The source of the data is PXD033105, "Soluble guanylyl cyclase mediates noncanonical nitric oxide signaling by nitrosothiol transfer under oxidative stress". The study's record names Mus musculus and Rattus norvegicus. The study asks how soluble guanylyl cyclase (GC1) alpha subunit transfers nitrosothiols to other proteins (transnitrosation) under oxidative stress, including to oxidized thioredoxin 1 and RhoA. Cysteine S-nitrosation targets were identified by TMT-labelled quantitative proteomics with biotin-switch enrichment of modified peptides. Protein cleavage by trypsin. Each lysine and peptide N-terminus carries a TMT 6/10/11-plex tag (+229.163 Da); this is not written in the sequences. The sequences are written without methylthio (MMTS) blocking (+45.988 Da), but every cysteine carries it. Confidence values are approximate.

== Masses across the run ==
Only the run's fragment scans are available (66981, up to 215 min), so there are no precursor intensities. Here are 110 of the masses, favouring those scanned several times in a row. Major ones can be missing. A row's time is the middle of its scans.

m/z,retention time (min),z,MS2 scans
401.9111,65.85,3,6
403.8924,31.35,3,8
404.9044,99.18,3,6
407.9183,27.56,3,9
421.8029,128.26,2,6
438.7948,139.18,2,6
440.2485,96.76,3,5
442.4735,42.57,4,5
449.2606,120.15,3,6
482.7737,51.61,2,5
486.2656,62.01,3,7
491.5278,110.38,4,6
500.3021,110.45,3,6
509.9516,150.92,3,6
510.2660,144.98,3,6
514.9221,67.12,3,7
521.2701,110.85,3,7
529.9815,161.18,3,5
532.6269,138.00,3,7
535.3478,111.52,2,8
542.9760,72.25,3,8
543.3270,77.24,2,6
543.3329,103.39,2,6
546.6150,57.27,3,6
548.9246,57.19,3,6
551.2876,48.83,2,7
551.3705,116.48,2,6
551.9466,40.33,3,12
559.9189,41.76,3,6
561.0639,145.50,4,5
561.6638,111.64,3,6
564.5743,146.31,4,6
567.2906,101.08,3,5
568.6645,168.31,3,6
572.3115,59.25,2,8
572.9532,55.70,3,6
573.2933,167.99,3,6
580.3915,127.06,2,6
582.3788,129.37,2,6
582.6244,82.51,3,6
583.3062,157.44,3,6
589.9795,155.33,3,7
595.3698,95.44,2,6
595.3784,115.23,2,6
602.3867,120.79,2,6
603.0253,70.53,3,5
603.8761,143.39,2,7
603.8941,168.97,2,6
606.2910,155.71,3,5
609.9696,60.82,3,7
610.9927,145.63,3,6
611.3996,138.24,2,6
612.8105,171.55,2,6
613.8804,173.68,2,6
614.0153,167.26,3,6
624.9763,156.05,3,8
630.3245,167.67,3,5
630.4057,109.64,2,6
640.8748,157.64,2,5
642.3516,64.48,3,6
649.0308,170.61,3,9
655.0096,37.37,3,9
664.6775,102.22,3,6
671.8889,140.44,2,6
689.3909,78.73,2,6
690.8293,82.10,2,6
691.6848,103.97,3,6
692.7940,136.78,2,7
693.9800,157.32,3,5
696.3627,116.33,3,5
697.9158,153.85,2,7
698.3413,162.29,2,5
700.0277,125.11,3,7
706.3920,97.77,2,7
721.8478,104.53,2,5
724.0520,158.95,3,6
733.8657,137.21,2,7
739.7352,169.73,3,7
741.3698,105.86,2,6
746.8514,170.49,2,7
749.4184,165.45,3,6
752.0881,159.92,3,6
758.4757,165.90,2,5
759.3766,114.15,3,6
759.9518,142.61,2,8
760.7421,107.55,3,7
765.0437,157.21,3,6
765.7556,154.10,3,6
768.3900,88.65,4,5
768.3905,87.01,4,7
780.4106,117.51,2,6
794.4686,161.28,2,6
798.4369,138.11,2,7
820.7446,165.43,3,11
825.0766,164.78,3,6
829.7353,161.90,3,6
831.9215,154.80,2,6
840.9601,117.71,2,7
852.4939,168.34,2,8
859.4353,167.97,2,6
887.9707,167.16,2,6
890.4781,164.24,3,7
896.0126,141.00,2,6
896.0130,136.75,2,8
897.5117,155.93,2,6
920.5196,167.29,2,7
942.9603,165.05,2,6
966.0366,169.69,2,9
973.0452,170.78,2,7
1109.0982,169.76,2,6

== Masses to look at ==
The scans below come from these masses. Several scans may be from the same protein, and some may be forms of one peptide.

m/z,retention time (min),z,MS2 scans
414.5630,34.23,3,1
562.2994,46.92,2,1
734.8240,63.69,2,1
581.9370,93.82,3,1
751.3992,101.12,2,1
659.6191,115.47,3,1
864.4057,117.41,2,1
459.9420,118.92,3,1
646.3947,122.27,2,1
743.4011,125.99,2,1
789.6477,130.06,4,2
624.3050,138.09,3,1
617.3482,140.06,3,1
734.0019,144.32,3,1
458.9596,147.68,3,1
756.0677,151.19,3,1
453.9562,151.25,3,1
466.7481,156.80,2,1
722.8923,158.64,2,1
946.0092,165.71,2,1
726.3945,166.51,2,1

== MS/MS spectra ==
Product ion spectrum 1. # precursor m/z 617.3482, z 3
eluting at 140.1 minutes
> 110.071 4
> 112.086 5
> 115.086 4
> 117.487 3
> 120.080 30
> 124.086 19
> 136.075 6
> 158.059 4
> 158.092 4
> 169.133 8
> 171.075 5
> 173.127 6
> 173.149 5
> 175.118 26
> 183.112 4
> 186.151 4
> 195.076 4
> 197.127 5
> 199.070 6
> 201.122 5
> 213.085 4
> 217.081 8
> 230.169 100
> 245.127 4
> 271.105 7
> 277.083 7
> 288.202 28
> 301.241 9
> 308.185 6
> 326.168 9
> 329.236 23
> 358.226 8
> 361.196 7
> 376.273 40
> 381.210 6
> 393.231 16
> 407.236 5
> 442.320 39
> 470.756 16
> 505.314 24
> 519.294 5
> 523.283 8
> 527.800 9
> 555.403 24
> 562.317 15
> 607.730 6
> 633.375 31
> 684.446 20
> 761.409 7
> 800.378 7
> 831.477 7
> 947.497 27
Interpretation: VLIEM[Oxidation]ADTVQEK [99%]
Protein: Inactive phospholipase C-like protein 1 (Plcl1, Q62688, Rattus norvegicus)
Peak labels: 376.27 y1+ +K | 505.31 y2+ +E | 633.38 y3+ +Q | 761.41 y11++ | 329.24 b1+ +V | 442.32 b2+ +L | 555.40 b3+ +I | 684.45 b4+ +E | 831.48 b5+ +M[Oxidation] | 308.19 y3-H2O++ | 301.24 a1+ | 230.17 tag ion

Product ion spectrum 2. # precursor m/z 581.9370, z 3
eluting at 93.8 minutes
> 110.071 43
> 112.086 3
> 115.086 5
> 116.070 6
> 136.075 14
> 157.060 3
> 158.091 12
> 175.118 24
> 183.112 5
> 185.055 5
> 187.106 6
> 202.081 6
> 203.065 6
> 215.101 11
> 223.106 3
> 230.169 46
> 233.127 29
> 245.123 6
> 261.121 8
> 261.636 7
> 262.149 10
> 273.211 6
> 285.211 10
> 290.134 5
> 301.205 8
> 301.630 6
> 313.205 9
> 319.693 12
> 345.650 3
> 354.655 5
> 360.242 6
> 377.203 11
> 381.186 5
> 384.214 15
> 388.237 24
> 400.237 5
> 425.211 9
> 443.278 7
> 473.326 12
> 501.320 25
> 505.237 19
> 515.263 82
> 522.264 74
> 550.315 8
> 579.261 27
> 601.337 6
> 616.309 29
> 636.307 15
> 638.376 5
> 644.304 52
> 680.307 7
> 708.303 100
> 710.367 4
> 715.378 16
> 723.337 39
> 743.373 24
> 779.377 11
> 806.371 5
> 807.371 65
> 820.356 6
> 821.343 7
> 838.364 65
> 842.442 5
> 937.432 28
Interpretation: M[Oxidation]SDEVVDSNPYSR [99%]
Protein: Ubiquitin-like modifier-activating enzyme 5 (Uba5, Q5M7A4, Rattus norvegicus)
Peak labels: 175.12 y1+ +R | 262.15 y2+ +S | 425.21 y3+ +Y | 522.26 y4+ +P | 261.64 y4++ | 636.31 y5+ +N | 723.34 y6+ +S | 838.36 y7+ +D | 937.43 y8+ +V | 377.20 b1+ +M[Oxidation] | 579.26 b3+ +SD | 708.30 b4+ +E | 807.37 b5+ +V | 158.09 y1-NH3+ | 245.12 y2-NH3+ | 505.24 y4-NH3+ | 820.36 y7-H2O+ | 821.34 y7-NH3+ | 400.24 b2-CH4SO+ | 515.26 b3-CH4SO+ | 644.30 b4-CH4SO+ | 743.37 b5-CH4SO+ | 842.44 b6-CH4SO+ | 680.31 a4+ | 779.38 a5+ | 185.06 internal-SD-H2O | 187.11 internal-VD-CO | 202.08 internal-SN | 203.07 internal-SD | 215.10 internal-VD | 233.13 internal-PY-CO | 261.12 internal-PY | 112.09 imm. R-NH3 | 136.08 imm. Y | 230.17 tag ion

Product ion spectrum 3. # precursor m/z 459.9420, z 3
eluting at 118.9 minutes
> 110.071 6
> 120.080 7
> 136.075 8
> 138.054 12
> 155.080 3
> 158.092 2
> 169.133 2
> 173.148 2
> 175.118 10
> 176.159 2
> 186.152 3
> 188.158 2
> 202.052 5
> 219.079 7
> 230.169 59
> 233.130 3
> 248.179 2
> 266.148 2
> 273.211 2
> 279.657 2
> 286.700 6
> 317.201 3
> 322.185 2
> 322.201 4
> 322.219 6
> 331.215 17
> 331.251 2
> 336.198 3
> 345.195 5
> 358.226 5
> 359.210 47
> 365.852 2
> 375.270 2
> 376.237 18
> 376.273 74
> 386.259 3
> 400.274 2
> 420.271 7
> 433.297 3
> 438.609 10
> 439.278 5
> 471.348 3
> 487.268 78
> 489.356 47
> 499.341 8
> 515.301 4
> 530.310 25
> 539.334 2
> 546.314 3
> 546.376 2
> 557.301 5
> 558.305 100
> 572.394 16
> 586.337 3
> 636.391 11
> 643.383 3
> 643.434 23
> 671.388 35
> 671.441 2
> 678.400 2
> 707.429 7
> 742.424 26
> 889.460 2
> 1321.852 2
Interpretation: EQAIAM[Oxidation]LK [99%]
Protein: Tensin-3 (Tns3, Q5SSZ5, Mus musculus)
Peak labels: 376.27 y1+ +K | 489.36 y2+ +L | 636.39 y3+ +M[Oxidation] | 707.43 y4+ +A | 359.21 b1+ +E | 487.27 b2+ +Q | 558.31 b3+ +A | 671.39 b4+ +I | 742.42 b5+ +A | 889.46 b6+ +M[Oxidation] | 471.35 y2-H2O+ | 572.39 y3-CH4SO+ | 643.43 y4-CH4SO+ | 331.22 a1+ | 530.31 a3+ | 438.61 p-CH4SO+++ | 219.08 internal-AM[Oxidation] | 230.17 tag ion

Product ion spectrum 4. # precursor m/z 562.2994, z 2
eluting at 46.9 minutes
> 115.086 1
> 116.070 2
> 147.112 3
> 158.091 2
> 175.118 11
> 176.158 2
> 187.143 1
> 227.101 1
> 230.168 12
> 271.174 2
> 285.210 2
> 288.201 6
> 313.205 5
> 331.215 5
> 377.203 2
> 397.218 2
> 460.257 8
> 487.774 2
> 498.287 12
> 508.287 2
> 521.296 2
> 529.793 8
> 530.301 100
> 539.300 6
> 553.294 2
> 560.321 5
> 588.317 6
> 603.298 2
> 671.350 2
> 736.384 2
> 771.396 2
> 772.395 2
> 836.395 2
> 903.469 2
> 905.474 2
Interpretation: TEQM[Oxidation]TLR [99%]
Protein: Small ribosomal subunit protein RACK1 (Rack1, P63245, Rattus norvegicus)
Peak labels: 175.12 y1+ +R | 288.20 y2+ +L | 331.22 b1+ +T | 460.26 b2+ +E | 588.32 b3+ +Q | 836.40 b5+ +M[Oxidation]T | 158.09 y1-NH3+ | 271.17 y2-NH3+ | 671.35 b4-CH4SO+ | 772.40 b5-CH4SO+ | 560.32 a3+ | 530.30 p-CH4SO++ | 553.29 p-H2O++ | 230.17 tag ion

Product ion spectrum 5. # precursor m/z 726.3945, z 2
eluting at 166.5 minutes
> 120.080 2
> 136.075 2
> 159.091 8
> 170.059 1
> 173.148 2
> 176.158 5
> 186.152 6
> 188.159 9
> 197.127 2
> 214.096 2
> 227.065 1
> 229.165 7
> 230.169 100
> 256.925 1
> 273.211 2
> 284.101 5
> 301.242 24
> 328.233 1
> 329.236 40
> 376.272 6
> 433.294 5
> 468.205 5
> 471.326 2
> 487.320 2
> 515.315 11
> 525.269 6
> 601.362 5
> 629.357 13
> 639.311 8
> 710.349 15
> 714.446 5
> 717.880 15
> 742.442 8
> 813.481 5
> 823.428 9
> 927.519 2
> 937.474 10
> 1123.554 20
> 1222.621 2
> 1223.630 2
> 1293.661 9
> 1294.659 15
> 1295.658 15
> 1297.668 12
Interpretation: VWNLANCK [99%]
Protein: Small ribosomal subunit protein RACK1 (Rack1, P63245, Rattus norvegicus)
Peak labels: 376.27 y1+ +K | 525.27 y2+ +C | 639.31 y3+ +N | 710.35 y4+ +A | 823.43 y5+ +L | 937.47 y6+ +N | 1123.55 y7+ +W | 329.24 b1+ +V | 515.32 b2+ +W | 629.36 b3+ +N | 742.44 b4+ +L | 813.48 b5+ +A | 927.52 b6+ +N | 301.24 a1+ | 487.32 a2+ | 601.36 a3+ | 714.45 a4+ | 717.88 p-NH3++ | 159.09 imm. W | 230.17 tag ion

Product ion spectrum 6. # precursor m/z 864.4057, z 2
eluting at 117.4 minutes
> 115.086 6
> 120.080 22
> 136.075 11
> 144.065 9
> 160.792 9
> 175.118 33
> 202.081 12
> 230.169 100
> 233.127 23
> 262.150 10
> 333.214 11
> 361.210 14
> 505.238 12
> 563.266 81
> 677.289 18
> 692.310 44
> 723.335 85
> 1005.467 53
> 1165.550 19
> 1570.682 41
Against scan 2, the neutral mass is about 15.99 Da lighter. The peaks in common include that scan's y1+, y2+ and y6+. Shifted by that mass: scan 2's b1+ to 361.21, b3+ to 563.27, b4+ to 692.31.
Interpretation: MSDEVVDSNPYSR [99%]
Protein: Ubiquitin-like modifier-activating enzyme 5 (Uba5, Q5M7A4, Rattus norvegicus)
Peak labels: 175.12 y1+ +R | 262.15 y2+ +S | 723.34 y6+ | 1165.55 y10+ | 361.21 b1+ +M | 563.27 b3+ +SD | 692.31 b4+ +E | 1005.47 b7+ +VVD | 505.24 y4-NH3+ | 333.21 a1+ | 202.08 internal-SN | 136.08 imm. Y | 230.17 tag ion

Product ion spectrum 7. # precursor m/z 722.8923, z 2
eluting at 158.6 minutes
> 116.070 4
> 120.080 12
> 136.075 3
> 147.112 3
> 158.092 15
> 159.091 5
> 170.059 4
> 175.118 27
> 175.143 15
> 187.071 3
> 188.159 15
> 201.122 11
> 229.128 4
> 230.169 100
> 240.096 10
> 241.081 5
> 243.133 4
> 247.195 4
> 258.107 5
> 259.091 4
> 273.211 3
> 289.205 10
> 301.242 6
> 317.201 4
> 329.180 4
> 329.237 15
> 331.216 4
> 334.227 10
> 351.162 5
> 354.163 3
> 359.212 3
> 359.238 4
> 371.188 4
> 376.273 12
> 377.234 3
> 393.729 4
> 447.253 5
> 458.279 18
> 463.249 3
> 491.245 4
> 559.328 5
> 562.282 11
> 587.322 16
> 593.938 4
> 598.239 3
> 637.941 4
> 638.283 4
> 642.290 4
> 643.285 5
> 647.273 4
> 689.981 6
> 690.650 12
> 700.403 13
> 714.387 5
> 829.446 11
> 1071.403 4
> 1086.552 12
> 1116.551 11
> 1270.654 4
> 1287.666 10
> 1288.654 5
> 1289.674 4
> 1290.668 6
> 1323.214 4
Interpretation: VEELEQELAR [99%]
Protein: Ubiquitin-like modifier-activating enzyme 5 (Uba5, Q5M7A4, Rattus norvegicus)
Peak labels: 175.12 y1+ +R | 359.24 y3+ +LA | 1116.55 y9+ | 329.24 b1+ +V | 458.28 b2+ +E | 587.32 b3+ +E | 700.40 b4+ +L | 829.45 b5+ +E | 1086.55 b7+ +QE | 158.09 y1-NH3+ | 229.13 y2-NH3+ | 301.24 a1+ | 559.33 a3+ | 371.19 internal-LEQ | 230.17 tag ion

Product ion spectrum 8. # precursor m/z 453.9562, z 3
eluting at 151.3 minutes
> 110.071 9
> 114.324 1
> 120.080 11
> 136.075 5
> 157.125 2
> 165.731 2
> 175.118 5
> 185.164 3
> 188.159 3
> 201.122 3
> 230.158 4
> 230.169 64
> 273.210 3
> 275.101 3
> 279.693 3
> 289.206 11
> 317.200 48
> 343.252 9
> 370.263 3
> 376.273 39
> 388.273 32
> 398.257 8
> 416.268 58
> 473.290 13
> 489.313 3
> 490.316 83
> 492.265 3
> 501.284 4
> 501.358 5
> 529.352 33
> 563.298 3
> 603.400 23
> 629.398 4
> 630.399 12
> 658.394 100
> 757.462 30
Interpretation: SVLEVINK [99%]
Protein: Inactive phospholipase C-like protein 1 (Plcl1, Q62688, Rattus norvegicus)
Peak labels: 376.27 y1+ +K | 490.32 y2+ +N | 603.40 y3+ +I | 317.20 b1+ +S | 416.27 b2+ +V | 529.35 b3+ +L | 658.39 b4+ +E | 757.46 b5+ +V | 473.29 y2-NH3+ | 398.26 b2-H2O+ | 289.21 a1+ | 388.27 a2+ | 501.36 a3+ | 630.40 a4+ | 230.17 tag ion

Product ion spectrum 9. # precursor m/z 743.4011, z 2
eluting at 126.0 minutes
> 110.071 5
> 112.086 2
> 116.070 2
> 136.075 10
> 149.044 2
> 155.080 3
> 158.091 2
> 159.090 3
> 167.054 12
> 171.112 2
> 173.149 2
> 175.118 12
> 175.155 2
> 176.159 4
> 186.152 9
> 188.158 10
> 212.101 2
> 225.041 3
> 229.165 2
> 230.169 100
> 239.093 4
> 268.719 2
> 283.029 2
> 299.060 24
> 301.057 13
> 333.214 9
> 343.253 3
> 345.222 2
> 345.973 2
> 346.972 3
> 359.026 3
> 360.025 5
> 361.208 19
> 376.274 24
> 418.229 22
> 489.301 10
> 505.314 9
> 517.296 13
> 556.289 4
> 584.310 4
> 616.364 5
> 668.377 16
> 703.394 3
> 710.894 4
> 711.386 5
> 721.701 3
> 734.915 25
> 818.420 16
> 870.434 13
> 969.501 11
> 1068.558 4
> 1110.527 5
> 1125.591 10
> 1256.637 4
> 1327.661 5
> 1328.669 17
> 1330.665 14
Interpretation: MGVVSDYEK [99%]
Protein: Ubiquitin-like modifier-activating enzyme 5 (Uba5, Q5M7A4, Rattus norvegicus)
Peak labels: 376.27 y1+ +K | 505.31 y2+ +E | 668.38 y3+ +Y | 870.43 y5+ +SD | 969.50 y6+ +V | 1125.59 y8+ +GV | 361.21 b1+ +M | 418.23 b2+ +G | 517.30 b3+ +V | 616.36 b4+ +V | 703.39 b5+ +S | 818.42 b6+ +D | 1110.53 b8+ +YE | 333.21 a1+ | 489.30 a3+ | 136.08 imm. Y | 230.17 tag ion

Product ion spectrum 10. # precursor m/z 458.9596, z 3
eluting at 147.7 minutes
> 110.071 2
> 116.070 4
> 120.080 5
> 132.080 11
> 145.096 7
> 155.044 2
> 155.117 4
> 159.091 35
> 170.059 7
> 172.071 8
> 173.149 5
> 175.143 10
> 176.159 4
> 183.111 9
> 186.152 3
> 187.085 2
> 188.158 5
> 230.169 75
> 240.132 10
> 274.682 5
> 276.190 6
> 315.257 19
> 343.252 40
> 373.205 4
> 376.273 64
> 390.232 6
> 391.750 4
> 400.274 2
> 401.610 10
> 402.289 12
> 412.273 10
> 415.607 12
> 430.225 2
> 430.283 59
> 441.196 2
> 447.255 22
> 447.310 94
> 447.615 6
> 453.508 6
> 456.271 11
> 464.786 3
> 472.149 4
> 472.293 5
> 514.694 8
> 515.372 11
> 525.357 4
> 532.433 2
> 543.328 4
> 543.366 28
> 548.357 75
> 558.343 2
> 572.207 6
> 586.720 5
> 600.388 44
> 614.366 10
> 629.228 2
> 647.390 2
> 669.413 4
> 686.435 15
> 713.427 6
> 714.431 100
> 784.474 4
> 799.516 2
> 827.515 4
Interpretation: LSIGNITAK [99%]
Protein: Adaptin ear-binding coat-associated protein 1 (Necap1, P69682, Rattus norvegicus)
Peak labels: 376.27 y1+ +K | 447.31 y2+ +A | 548.36 y3+ +T | 274.68 y3++ | 343.25 b1+ +L | 430.28 b2+ +S | 543.37 b3+ +I | 600.39 b4+ +G | 714.43 b5+ +N | 827.52 b6+ +I | 464.79 y7-NH3++ | 412.27 b2-H2O+ | 525.36 b3-H2O+ | 315.26 a1+ | 402.29 a2+ | 515.37 a3+ | 686.44 a5+ | 799.52 a6+ | 172.07 internal-GN | 230.17 tag ion

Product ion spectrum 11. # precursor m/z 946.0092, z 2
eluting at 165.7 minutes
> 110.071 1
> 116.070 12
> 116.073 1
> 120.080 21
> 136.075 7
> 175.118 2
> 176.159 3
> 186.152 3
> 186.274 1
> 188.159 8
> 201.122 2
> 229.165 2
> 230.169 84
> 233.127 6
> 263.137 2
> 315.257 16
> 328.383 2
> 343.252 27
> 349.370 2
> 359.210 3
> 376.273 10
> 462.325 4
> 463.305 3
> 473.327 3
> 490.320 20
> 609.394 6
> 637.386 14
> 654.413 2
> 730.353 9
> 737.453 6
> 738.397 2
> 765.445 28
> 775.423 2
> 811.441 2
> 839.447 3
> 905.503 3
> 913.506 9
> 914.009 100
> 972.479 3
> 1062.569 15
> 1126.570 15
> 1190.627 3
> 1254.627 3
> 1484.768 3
Interpretation: LFFQPYQAGM[Oxidation]SK [99%]
Protein: Ubiquitin-like modifier-activating enzyme 5 (Uba5, Q5M7A4, Rattus norvegicus)
Peak labels: 376.27 y1+ +K | 463.31 y2+ +S | 738.40 y5+ +AGM[Oxidation] | 1126.57 y8+ +PYQ | 1254.63 y9+ +Q | 343.25 b1+ +L | 490.32 b2+ +F | 637.39 b3+ +F | 765.45 b4+ +Q | 1062.57 y8-CH4SO+ | 1190.63 y9-CH4SO+ | 1484.77 y11-CH4SO+ | 315.26 a1+ | 462.33 a2+ | 609.39 a3+ | 737.45 a4+ | 914.01 p-CH4SO++ | 120.08 imm. F | 136.08 imm. Y | 230.17 tag ion

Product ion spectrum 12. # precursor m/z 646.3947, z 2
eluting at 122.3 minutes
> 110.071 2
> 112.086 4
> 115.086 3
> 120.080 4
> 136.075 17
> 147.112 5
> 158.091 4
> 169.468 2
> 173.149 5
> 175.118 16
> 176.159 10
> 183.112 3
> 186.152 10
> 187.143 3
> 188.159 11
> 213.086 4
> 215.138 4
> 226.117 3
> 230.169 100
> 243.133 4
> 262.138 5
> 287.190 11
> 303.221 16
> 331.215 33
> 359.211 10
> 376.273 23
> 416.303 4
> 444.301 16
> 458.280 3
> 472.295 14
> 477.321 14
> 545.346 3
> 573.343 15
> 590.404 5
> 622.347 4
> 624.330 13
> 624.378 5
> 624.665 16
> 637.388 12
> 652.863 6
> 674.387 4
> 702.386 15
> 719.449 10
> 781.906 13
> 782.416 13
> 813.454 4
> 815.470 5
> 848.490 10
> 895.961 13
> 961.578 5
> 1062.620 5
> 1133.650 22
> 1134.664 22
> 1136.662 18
Interpretation: TIEELTK [99%]
Protein: Optineurin (Optn, Q8R5M4, Rattus norvegicus)
Peak labels: 376.27 y1+ +K | 477.32 y2+ +T | 590.40 y3+ +L | 719.45 y4+ +E | 848.49 y5+ +E | 961.58 y6+ +I | 331.22 b1+ +T | 444.30 b2+ +I | 573.34 b3+ +E | 702.39 b4+ +E | 815.47 b5+ +L | 303.22 a1+ | 416.30 a2+ | 545.35 a3+ | 674.39 a4+ | 637.39 p-H2O++ | 230.17 tag ion

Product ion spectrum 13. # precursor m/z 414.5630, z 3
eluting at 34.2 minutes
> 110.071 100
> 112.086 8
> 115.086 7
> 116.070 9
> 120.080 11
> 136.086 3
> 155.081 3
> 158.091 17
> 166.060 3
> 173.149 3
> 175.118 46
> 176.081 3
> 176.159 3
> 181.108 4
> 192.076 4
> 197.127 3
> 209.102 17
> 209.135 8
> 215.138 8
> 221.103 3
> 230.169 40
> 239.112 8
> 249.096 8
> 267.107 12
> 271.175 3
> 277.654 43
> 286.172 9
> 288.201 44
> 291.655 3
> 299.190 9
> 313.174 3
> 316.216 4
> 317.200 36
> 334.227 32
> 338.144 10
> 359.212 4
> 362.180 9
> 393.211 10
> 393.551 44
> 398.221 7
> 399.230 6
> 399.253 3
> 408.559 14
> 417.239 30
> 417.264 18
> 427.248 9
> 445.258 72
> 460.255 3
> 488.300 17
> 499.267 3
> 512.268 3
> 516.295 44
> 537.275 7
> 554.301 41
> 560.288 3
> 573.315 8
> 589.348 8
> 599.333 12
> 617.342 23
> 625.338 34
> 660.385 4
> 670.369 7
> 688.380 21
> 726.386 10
Interpretation: SQATAHELR [99%]
Protein: Phospholipase D1 (Pld1, P70496, Rattus norvegicus)
Peak labels: 175.12 y1+ +R | 288.20 y2+ +L | 417.24 y3+ +E | 554.30 y4+ +H | 277.65 y4++ | 625.34 y5+ +A | 313.17 y5++ | 726.39 y6+ +T | 317.20 b1+ +S | 445.26 b2+ +Q | 516.30 b3+ +A | 617.34 b4+ +T | 688.38 b5+ +A | 158.09 y1-NH3+ | 271.18 y2-NH3+ | 399.23 y3-H2O+ | 537.28 y4-NH3+ | 427.25 b2-H2O+ | 499.27 b3-NH3+ | 599.33 b4-H2O+ | 670.37 b5-H2O+ | 417.26 a2+ | 488.30 a3+ | 589.35 a4+ | 660.39 a5+ | 408.56 p-H2O+++ | 181.11 internal-AH-CO | 209.10 internal-AH | 239.11 internal-HE-CO | 249.10 internal-HE-H2O | 267.11 internal-HE | 338.14 internal-AHE | 110.07 imm. H | 112.09 imm. R-NH3 | 230.17 tag ion

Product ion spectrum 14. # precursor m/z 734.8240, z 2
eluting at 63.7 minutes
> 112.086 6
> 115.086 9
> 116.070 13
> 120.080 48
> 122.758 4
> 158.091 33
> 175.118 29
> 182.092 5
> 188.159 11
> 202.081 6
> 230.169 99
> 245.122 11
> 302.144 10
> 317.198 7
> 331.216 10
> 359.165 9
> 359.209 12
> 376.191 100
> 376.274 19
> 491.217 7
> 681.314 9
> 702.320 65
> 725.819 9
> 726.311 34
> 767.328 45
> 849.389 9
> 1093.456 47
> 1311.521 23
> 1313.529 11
Interpretation: ENNDFEDGGSR [99%]
Protein: Optineurin (Optn, Q8R5M4, Rattus norvegicus)
Peak labels: 175.12 y1+ +R | 376.19 y4+ +GGS | 491.22 y5+ +D | 767.33 y7+ +FE | 359.21 b1+ +E | 702.32 b4+ +NND | 849.39 b5+ +F | 1093.46 b7+ +ED | 158.09 y1-NH3+ | 245.12 y2-NH3+ | 302.14 y3-NH3+ | 359.17 y4-NH3+ | 331.22 a1+ | 725.82 p-H2O++ | 726.31 p-NH3++ | 202.08 internal-GGS | 112.09 imm. R-NH3 | 120.08 imm. F | 230.17 tag ion

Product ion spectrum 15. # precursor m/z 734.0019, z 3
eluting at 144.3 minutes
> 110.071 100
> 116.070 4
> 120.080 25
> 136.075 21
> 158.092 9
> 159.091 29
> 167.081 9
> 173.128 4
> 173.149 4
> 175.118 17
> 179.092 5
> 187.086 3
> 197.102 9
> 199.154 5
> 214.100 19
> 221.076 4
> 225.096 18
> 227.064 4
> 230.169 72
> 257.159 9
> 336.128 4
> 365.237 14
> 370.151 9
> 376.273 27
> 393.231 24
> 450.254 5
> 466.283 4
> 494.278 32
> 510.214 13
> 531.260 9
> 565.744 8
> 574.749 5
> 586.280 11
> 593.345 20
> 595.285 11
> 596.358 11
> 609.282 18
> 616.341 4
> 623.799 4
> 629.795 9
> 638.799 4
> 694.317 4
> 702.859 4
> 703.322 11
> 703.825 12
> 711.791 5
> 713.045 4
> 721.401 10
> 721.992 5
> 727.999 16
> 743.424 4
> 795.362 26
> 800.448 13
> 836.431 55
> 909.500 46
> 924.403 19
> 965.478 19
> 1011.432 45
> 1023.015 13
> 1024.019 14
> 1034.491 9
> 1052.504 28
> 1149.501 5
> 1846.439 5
Interpretation: YTVQDESHSEWVSCVR [99%]
Protein: Small ribosomal subunit protein RACK1 (Rack1, P63245, Rattus norvegicus)
Peak labels: 175.12 y1+ +R | 510.21 y4+ +SCV | 609.28 y5+ +V | 795.36 y6+ +W | 924.40 y7+ +E | 1011.43 y8+ +S | 574.75 y9++ +H | 393.23 b1+ +Y | 494.28 b2+ +T | 593.35 b3+ +V | 721.40 b4+ +Q | 836.43 b5+ +D | 965.48 b6+ +E | 1052.50 b7+ +S | 595.29 b8++ +H | 638.80 b9++ +S | 703.32 b10++ +E | 158.09 y1-NH3+ | 257.16 y2-NH3+ | 565.74 y9-H2O++ | 1034.49 b7-H2O+ | 586.28 b8-H2O++ | 629.80 b9-H2O++ | 694.32 b10-H2O++ | 365.24 a1+ | 466.28 a2+ | 728.00 p-H2O+++ | 197.10 internal-SH-CO | 225.10 internal-SH | 110.07 imm. H | 136.08 imm. Y | 159.09 imm. W | 230.17 tag ion | 703.83 b10++ isotope

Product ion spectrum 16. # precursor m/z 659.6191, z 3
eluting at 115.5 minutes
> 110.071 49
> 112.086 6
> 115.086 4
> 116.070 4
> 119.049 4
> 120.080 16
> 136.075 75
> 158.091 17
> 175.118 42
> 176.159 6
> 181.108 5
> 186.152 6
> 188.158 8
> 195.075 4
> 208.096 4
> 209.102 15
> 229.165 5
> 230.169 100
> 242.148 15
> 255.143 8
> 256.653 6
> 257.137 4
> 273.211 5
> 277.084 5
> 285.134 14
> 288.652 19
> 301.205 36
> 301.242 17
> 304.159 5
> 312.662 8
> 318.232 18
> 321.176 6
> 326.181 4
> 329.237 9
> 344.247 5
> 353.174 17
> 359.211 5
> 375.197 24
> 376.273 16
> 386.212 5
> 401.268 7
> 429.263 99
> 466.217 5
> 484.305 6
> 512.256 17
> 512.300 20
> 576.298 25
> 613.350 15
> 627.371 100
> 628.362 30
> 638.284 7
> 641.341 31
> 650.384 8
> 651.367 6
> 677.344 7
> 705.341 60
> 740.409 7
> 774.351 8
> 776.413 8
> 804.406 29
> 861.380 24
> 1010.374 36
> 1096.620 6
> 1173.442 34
Interpretation: AQM[Oxidation]EVYCSDFHAER [99%]
Protein: Optineurin (Optn, Q8R5M4, Rattus norvegicus)
Peak labels: 175.12 y1+ +R | 304.16 y2+ +E | 375.20 y3+ +A | 512.26 y4+ +H | 774.35 y6+ +DF | 861.38 y7+ +S | 1010.37 y8+ +C | 1173.44 y9+ +Y | 301.21 b1+ +A | 429.26 b2+ +Q | 576.30 b3+ +M[Oxidation] | 705.34 b4+ +E | 804.41 b5+ +V | 158.09 y1-NH3+ | 512.30 b3-CH4SO+ | 641.34 b4-CH4SO+ | 740.41 b5-CH4SO+ | 273.21 a1+ | 401.27 a2+ | 677.34 a4+ | 776.41 a5+ | 638.28 p-CH4SO+++ | 181.11 internal-HA-CO | 209.10 internal-HA | 257.14 internal-FH-CO | 277.08 internal-M[Oxidation]E | 285.13 internal-FH | 110.07 imm. H | 112.09 imm. R-NH3 | 120.08 imm. F | 136.08 imm. Y | 230.17 tag ion

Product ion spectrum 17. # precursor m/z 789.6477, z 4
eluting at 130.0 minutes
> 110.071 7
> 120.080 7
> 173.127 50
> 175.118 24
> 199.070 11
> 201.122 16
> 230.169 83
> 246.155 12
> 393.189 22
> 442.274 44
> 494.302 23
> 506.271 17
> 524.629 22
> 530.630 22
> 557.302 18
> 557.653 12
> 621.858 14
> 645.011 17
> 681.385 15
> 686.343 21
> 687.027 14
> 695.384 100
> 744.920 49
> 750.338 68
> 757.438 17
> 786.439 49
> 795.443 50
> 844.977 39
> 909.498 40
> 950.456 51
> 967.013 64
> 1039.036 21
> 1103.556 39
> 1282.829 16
Interpretation: KREDSVSEVTVEDSGESLEDLM[Oxidation]AR [99%]
Protein: Ubiquitin-like modifier-activating enzyme 5 (Uba5, Q5M7A4, Rattus norvegicus)
Peak labels: 175.12 y1+ +R | 246.16 y2+ +A | 393.19 y3+ +M[Oxidation] | 506.27 y4+ +L | 750.34 y6+ +ED | 950.46 y8+ +SL | 494.30 b4++ | 695.38 b8++ | 744.92 b9++ +V | 795.44 b10++ +T | 530.63 b10+++ | 844.98 b11++ +V | 909.50 b12++ +E | 967.01 b13++ +D | 645.01 b13+++ | 1039.04 b15++ +SG | 1103.56 b16++ +E | 442.27 y4-CH4SO+ | 557.30 y5-CH4SO+ | 686.34 y6-CH4SO+ | 621.86 b7-H2O++ | 786.44 b10-H2O++ | 173.13 internal-VT-CO | 201.12 internal-VT | 230.17 tag ion

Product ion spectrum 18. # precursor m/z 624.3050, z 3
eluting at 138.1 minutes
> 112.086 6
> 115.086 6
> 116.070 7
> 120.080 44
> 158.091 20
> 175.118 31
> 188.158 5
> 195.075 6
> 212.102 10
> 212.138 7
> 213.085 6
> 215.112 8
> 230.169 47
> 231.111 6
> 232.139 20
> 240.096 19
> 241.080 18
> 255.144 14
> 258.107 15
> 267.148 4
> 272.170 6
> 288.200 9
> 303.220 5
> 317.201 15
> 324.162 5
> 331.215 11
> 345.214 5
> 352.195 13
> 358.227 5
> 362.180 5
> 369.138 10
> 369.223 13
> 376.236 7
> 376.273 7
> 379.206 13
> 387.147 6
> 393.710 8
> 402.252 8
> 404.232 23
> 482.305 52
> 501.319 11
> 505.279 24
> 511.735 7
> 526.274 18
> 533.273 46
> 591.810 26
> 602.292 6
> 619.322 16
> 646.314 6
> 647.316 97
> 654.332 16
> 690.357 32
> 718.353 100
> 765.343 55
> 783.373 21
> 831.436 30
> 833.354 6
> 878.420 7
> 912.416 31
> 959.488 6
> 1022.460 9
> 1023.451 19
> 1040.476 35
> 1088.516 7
Interpretation: SSENAIQEEQFFGR [99%]
Protein: Phospholipase D1 (Pld1, P70496, Rattus norvegicus)
Peak labels: 175.12 y1+ +R | 232.14 y2+ +G | 379.21 y3+ +F | 526.27 y4+ +F | 654.33 y5+ +Q | 783.37 y6+ +E | 912.42 y7+ +E | 1040.48 y8+ +Q | 317.20 b1+ +S | 404.23 b2+ +S | 533.27 b3+ +E | 647.32 b4+ +N | 718.35 b5+ +A | 831.44 b6+ +I | 959.49 b7+ +Q | 158.09 y1-NH3+ | 215.11 y2-NH3+ | 362.18 y3-NH3+ | 1022.46 y8-H2O+ | 1023.45 y8-NH3+ | 511.74 y8-H2O++ | 376.24 a2+ | 505.28 a3+ | 619.32 a4+ | 690.36 a5+ | 240.10 internal-QE-H2O | 258.11 internal-QE | 369.14 internal-QEE-H2O | 387.15 internal-QEE | 112.09 imm. R-NH3 | 120.08 imm. F | 230.17 tag ion
Looks chimeric with: TAVCDIPPR [z=2] - 272.17 y2+ | 369.22 y3+ | 402.25 b2+ | 482.31 y4+ | 501.32 b3+ | 765.34 b5+

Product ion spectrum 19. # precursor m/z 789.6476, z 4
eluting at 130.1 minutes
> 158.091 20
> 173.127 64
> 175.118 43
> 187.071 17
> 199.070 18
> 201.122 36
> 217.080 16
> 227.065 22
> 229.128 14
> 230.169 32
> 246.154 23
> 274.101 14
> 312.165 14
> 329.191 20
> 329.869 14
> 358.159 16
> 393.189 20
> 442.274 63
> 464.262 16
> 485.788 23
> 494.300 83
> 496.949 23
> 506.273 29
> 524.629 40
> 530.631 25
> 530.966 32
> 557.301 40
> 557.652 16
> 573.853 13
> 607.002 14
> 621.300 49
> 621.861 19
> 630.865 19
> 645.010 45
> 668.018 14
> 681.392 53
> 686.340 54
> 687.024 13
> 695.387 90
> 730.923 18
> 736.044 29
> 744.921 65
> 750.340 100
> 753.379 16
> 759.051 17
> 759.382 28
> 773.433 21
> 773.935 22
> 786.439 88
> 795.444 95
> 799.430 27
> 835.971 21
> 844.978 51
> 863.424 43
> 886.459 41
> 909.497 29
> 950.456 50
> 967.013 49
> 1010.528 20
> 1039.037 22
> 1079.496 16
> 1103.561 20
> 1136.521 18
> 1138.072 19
The same precursor as scan 17 and at about the same time. The peaks in common include scan 17's b15++, b16++, y1+, y2+, y3+, y4+, y6+ and y8+.
Interpretation: KREDSVSEVTVEDSGESLEDLM[Oxidation]AR [99%]
Protein: Ubiquitin-like modifier-activating enzyme 5 (Uba5, Q5M7A4, Rattus norvegicus)
Peak labels: 175.12 y1+ +R | 246.15 y2+ +A | 393.19 y3+ +M[Oxidation] | 506.27 y4+ +L | 621.30 y5+ +D | 750.34 y6+ +E | 863.42 y7+ +L | 950.46 y8+ +S | 1079.50 y9+ +E | 1136.52 y10+ +G | 494.30 b4++ | 329.87 b4+++ | 630.87 b7++ +SVS | 695.39 b8++ +E | 744.92 b9++ +V | 496.95 b9+++ | 795.44 b10++ +T | 530.63 b10+++ | 844.98 b11++ +V | 909.50 b12++ +E | 967.01 b13++ +D | 645.01 b13+++ | 1010.53 b14++ +S | 1039.04 b15++ +G | 1103.56 b16++ +E | 736.04 b16+++ | 158.09 y1-NH3+ | 229.13 y2-NH3+ | 329.19 y3-CH4SO+ | 442.27 y4-CH4SO+ | 557.30 y5-CH4SO+ | 686.34 y6-CH4SO+ | 799.43 y7-CH4SO+ | 886.46 y8-CH4SO+ | 485.79 b4-NH3++ | 621.86 b7-H2O++ | 786.44 b10-H2O++ | 835.97 b11-H2O++ | 1138.07 b17-H2O++ | 173.13 internal-VT-CO | 187.07 internal-GE | 199.07 internal-SE-H2O | 201.12 internal-VT | 217.08 internal-SE | 274.10 internal-SGE | 358.16 internal-LED | 230.17 tag ion | 530.97 b10+++ isotope

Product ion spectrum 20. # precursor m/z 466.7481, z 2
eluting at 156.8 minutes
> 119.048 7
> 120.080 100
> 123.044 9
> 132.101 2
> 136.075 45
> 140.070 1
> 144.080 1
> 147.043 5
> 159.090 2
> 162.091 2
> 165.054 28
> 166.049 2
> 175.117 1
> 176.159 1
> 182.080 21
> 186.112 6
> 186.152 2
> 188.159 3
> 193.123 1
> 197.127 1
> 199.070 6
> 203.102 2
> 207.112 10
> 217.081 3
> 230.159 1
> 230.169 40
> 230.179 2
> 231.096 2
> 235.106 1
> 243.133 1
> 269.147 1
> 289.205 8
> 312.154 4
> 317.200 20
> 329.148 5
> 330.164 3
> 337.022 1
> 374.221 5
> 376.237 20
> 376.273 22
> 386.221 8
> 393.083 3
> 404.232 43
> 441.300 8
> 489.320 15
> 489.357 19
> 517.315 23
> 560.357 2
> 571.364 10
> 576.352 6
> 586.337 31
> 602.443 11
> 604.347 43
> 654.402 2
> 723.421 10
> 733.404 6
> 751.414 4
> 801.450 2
Interpretation: unidentified

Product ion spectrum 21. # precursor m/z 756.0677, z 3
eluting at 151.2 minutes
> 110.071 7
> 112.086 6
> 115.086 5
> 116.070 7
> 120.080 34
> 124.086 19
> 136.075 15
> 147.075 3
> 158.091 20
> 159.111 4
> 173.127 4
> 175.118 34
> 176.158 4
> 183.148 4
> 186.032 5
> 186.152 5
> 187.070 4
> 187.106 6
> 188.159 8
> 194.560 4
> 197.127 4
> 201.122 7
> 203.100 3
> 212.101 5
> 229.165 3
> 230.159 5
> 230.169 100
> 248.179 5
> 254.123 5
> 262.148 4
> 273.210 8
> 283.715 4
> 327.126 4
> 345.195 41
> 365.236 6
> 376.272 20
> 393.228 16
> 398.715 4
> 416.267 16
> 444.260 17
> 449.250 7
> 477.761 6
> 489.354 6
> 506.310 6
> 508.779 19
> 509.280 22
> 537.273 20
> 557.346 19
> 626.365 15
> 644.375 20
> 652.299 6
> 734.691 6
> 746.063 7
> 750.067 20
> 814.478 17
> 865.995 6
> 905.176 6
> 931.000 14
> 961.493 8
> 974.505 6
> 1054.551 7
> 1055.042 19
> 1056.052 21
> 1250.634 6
Interpretation: DVLSVAFSSDNRQIVSGSR [99%]
Protein: Small ribosomal subunit protein RACK1 (Rack1, P63245, Rattus norvegicus)
Peak labels: 175.12 y1+ +R | 262.15 y2+ +S | 508.78 y9++ | 961.49 y18++ | 345.20 b1+ +D | 444.26 b2+ +V | 557.35 b3+ +L | 644.38 b4+ +S | 814.48 b6+ +VA | 1250.63 b10+ | 931.00 b15++ | 974.51 b16++ +S | 158.09 y1-NH3+ | 626.37 b4-H2O+ | 416.27 a2+ | 750.07 p-H2O+++ | 159.11 internal-SV-CO | 173.13 internal-LS-CO | 187.11 internal-SV | 201.12 internal-LS | 112.09 imm. R-NH3 | 120.08 imm. F | 230.17 tag ion | 509.28 y9++ isotope

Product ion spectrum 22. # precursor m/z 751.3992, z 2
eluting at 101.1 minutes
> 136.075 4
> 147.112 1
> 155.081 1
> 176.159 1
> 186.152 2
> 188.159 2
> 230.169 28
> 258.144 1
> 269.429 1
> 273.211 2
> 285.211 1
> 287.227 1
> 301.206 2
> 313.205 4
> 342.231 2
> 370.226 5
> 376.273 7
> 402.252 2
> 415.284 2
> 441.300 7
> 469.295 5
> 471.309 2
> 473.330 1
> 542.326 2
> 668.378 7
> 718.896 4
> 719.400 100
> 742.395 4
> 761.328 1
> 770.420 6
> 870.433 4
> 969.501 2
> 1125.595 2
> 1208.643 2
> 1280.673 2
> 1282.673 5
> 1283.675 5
Against scan 9, this peptide measures about 16.00 Da heavier. Shared peaks include scan 9's y1+, y3+, y5+, y6+ and y8+. Moved by the same mass: that scan's b5+ to 719.40.
Interpretation: M[Oxidation]GVVSDYEK [99%]
Protein: Ubiquitin-like modifier-activating enzyme 5 (Uba5, Q5M7A4, Rattus norvegicus)
Peak labels: 376.27 y1+ +K | 668.38 y3+ +YE | 870.43 y5+ +SD | 969.50 y6+ +V | 1125.60 y8+ +GV | 719.40 b5+ | 370.23 b2-CH4SO+ | 469.30 b3-CH4SO+ | 770.42 b6-CH4SO+ | 742.40 p-H2O++ | 136.08 imm. Y | 230.17 tag ion

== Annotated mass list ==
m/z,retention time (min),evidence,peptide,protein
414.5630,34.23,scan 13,SQATAHELR,Pld1
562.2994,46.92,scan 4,TEQM[Oxidation]TLR,Rack1
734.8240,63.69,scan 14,ENNDFEDGGSR,Optn
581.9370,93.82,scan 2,M[Oxidation]SDEVVDSNPYSR,Uba5
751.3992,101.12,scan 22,M[Oxidation]GVVSDYEK,Uba5
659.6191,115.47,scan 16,AQM[Oxidation]EVYCSDFHAER,Optn
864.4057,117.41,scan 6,MSDEVVDSNPYSR,Uba5
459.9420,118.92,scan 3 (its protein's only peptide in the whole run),EQAIAM[Oxidation]LK,Tns3 (rests on one peptide)
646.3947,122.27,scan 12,TIEELTK,Optn
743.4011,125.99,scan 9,MGVVSDYEK,Uba5
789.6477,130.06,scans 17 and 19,KREDSVSEVTVEDSGESLEDLM[Oxidation]AR,Uba5
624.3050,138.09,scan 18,SSENAIQEEQFFGR,Pld1
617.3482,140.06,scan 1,VLIEM[Oxidation]ADTVQEK,Plcl1
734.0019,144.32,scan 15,YTVQDESHSEWVSCVR,Rack1
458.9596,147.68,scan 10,LSIGNITAK,Necap1
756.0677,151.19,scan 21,DVLSVAFSSDNRQIVSGSR,Rack1
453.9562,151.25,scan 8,SVLEVINK,Plcl1
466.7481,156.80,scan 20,no label,-
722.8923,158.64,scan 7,VEELEQELAR,Uba5
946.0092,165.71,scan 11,LFFQPYQAGM[Oxidation]SK,Uba5
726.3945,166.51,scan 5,VWNLANCK,Rack1

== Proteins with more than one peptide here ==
- Scans 1 and 8: 2 peptides of Inactive phospholipase C-like protein 1 (Plcl1, Q62688, Rattus norvegicus). These scans cover residues 471-478 and 981-992 of its 1096 residues.
- Scans 2, 6, 7, 9, 11, 17, 19 and 22: 5 peptides of Ubiquitin-like modifier-activating enzyme 5 (Uba5, Q5M7A4, Rattus norvegicus). These scans cover residues 12-21, 41-53, 60-68, 114-125 and 376-399 of its 403 residues.
- Scans 4, 5, 15 and 21: 4 peptides of Small ribosomal subunit protein RACK1 (Rack1, P63245, Rattus norvegicus). These scans cover residues 2-8, 107-125, 140-155 and 176-183 of its 317 residues.
- Scans 12, 14 and 16: 3 peptides of Optineurin (Optn, Q8R5M4, Rattus norvegicus). These scans cover residues 410-416, 470-483 and 506-516 of its 585 residues.
- Scans 13 and 18: 2 peptides of Phospholipase D1 (Pld1, P70496, Rattus norvegicus). These scans cover residues 166-179 and 723-731 of its 1074 residues.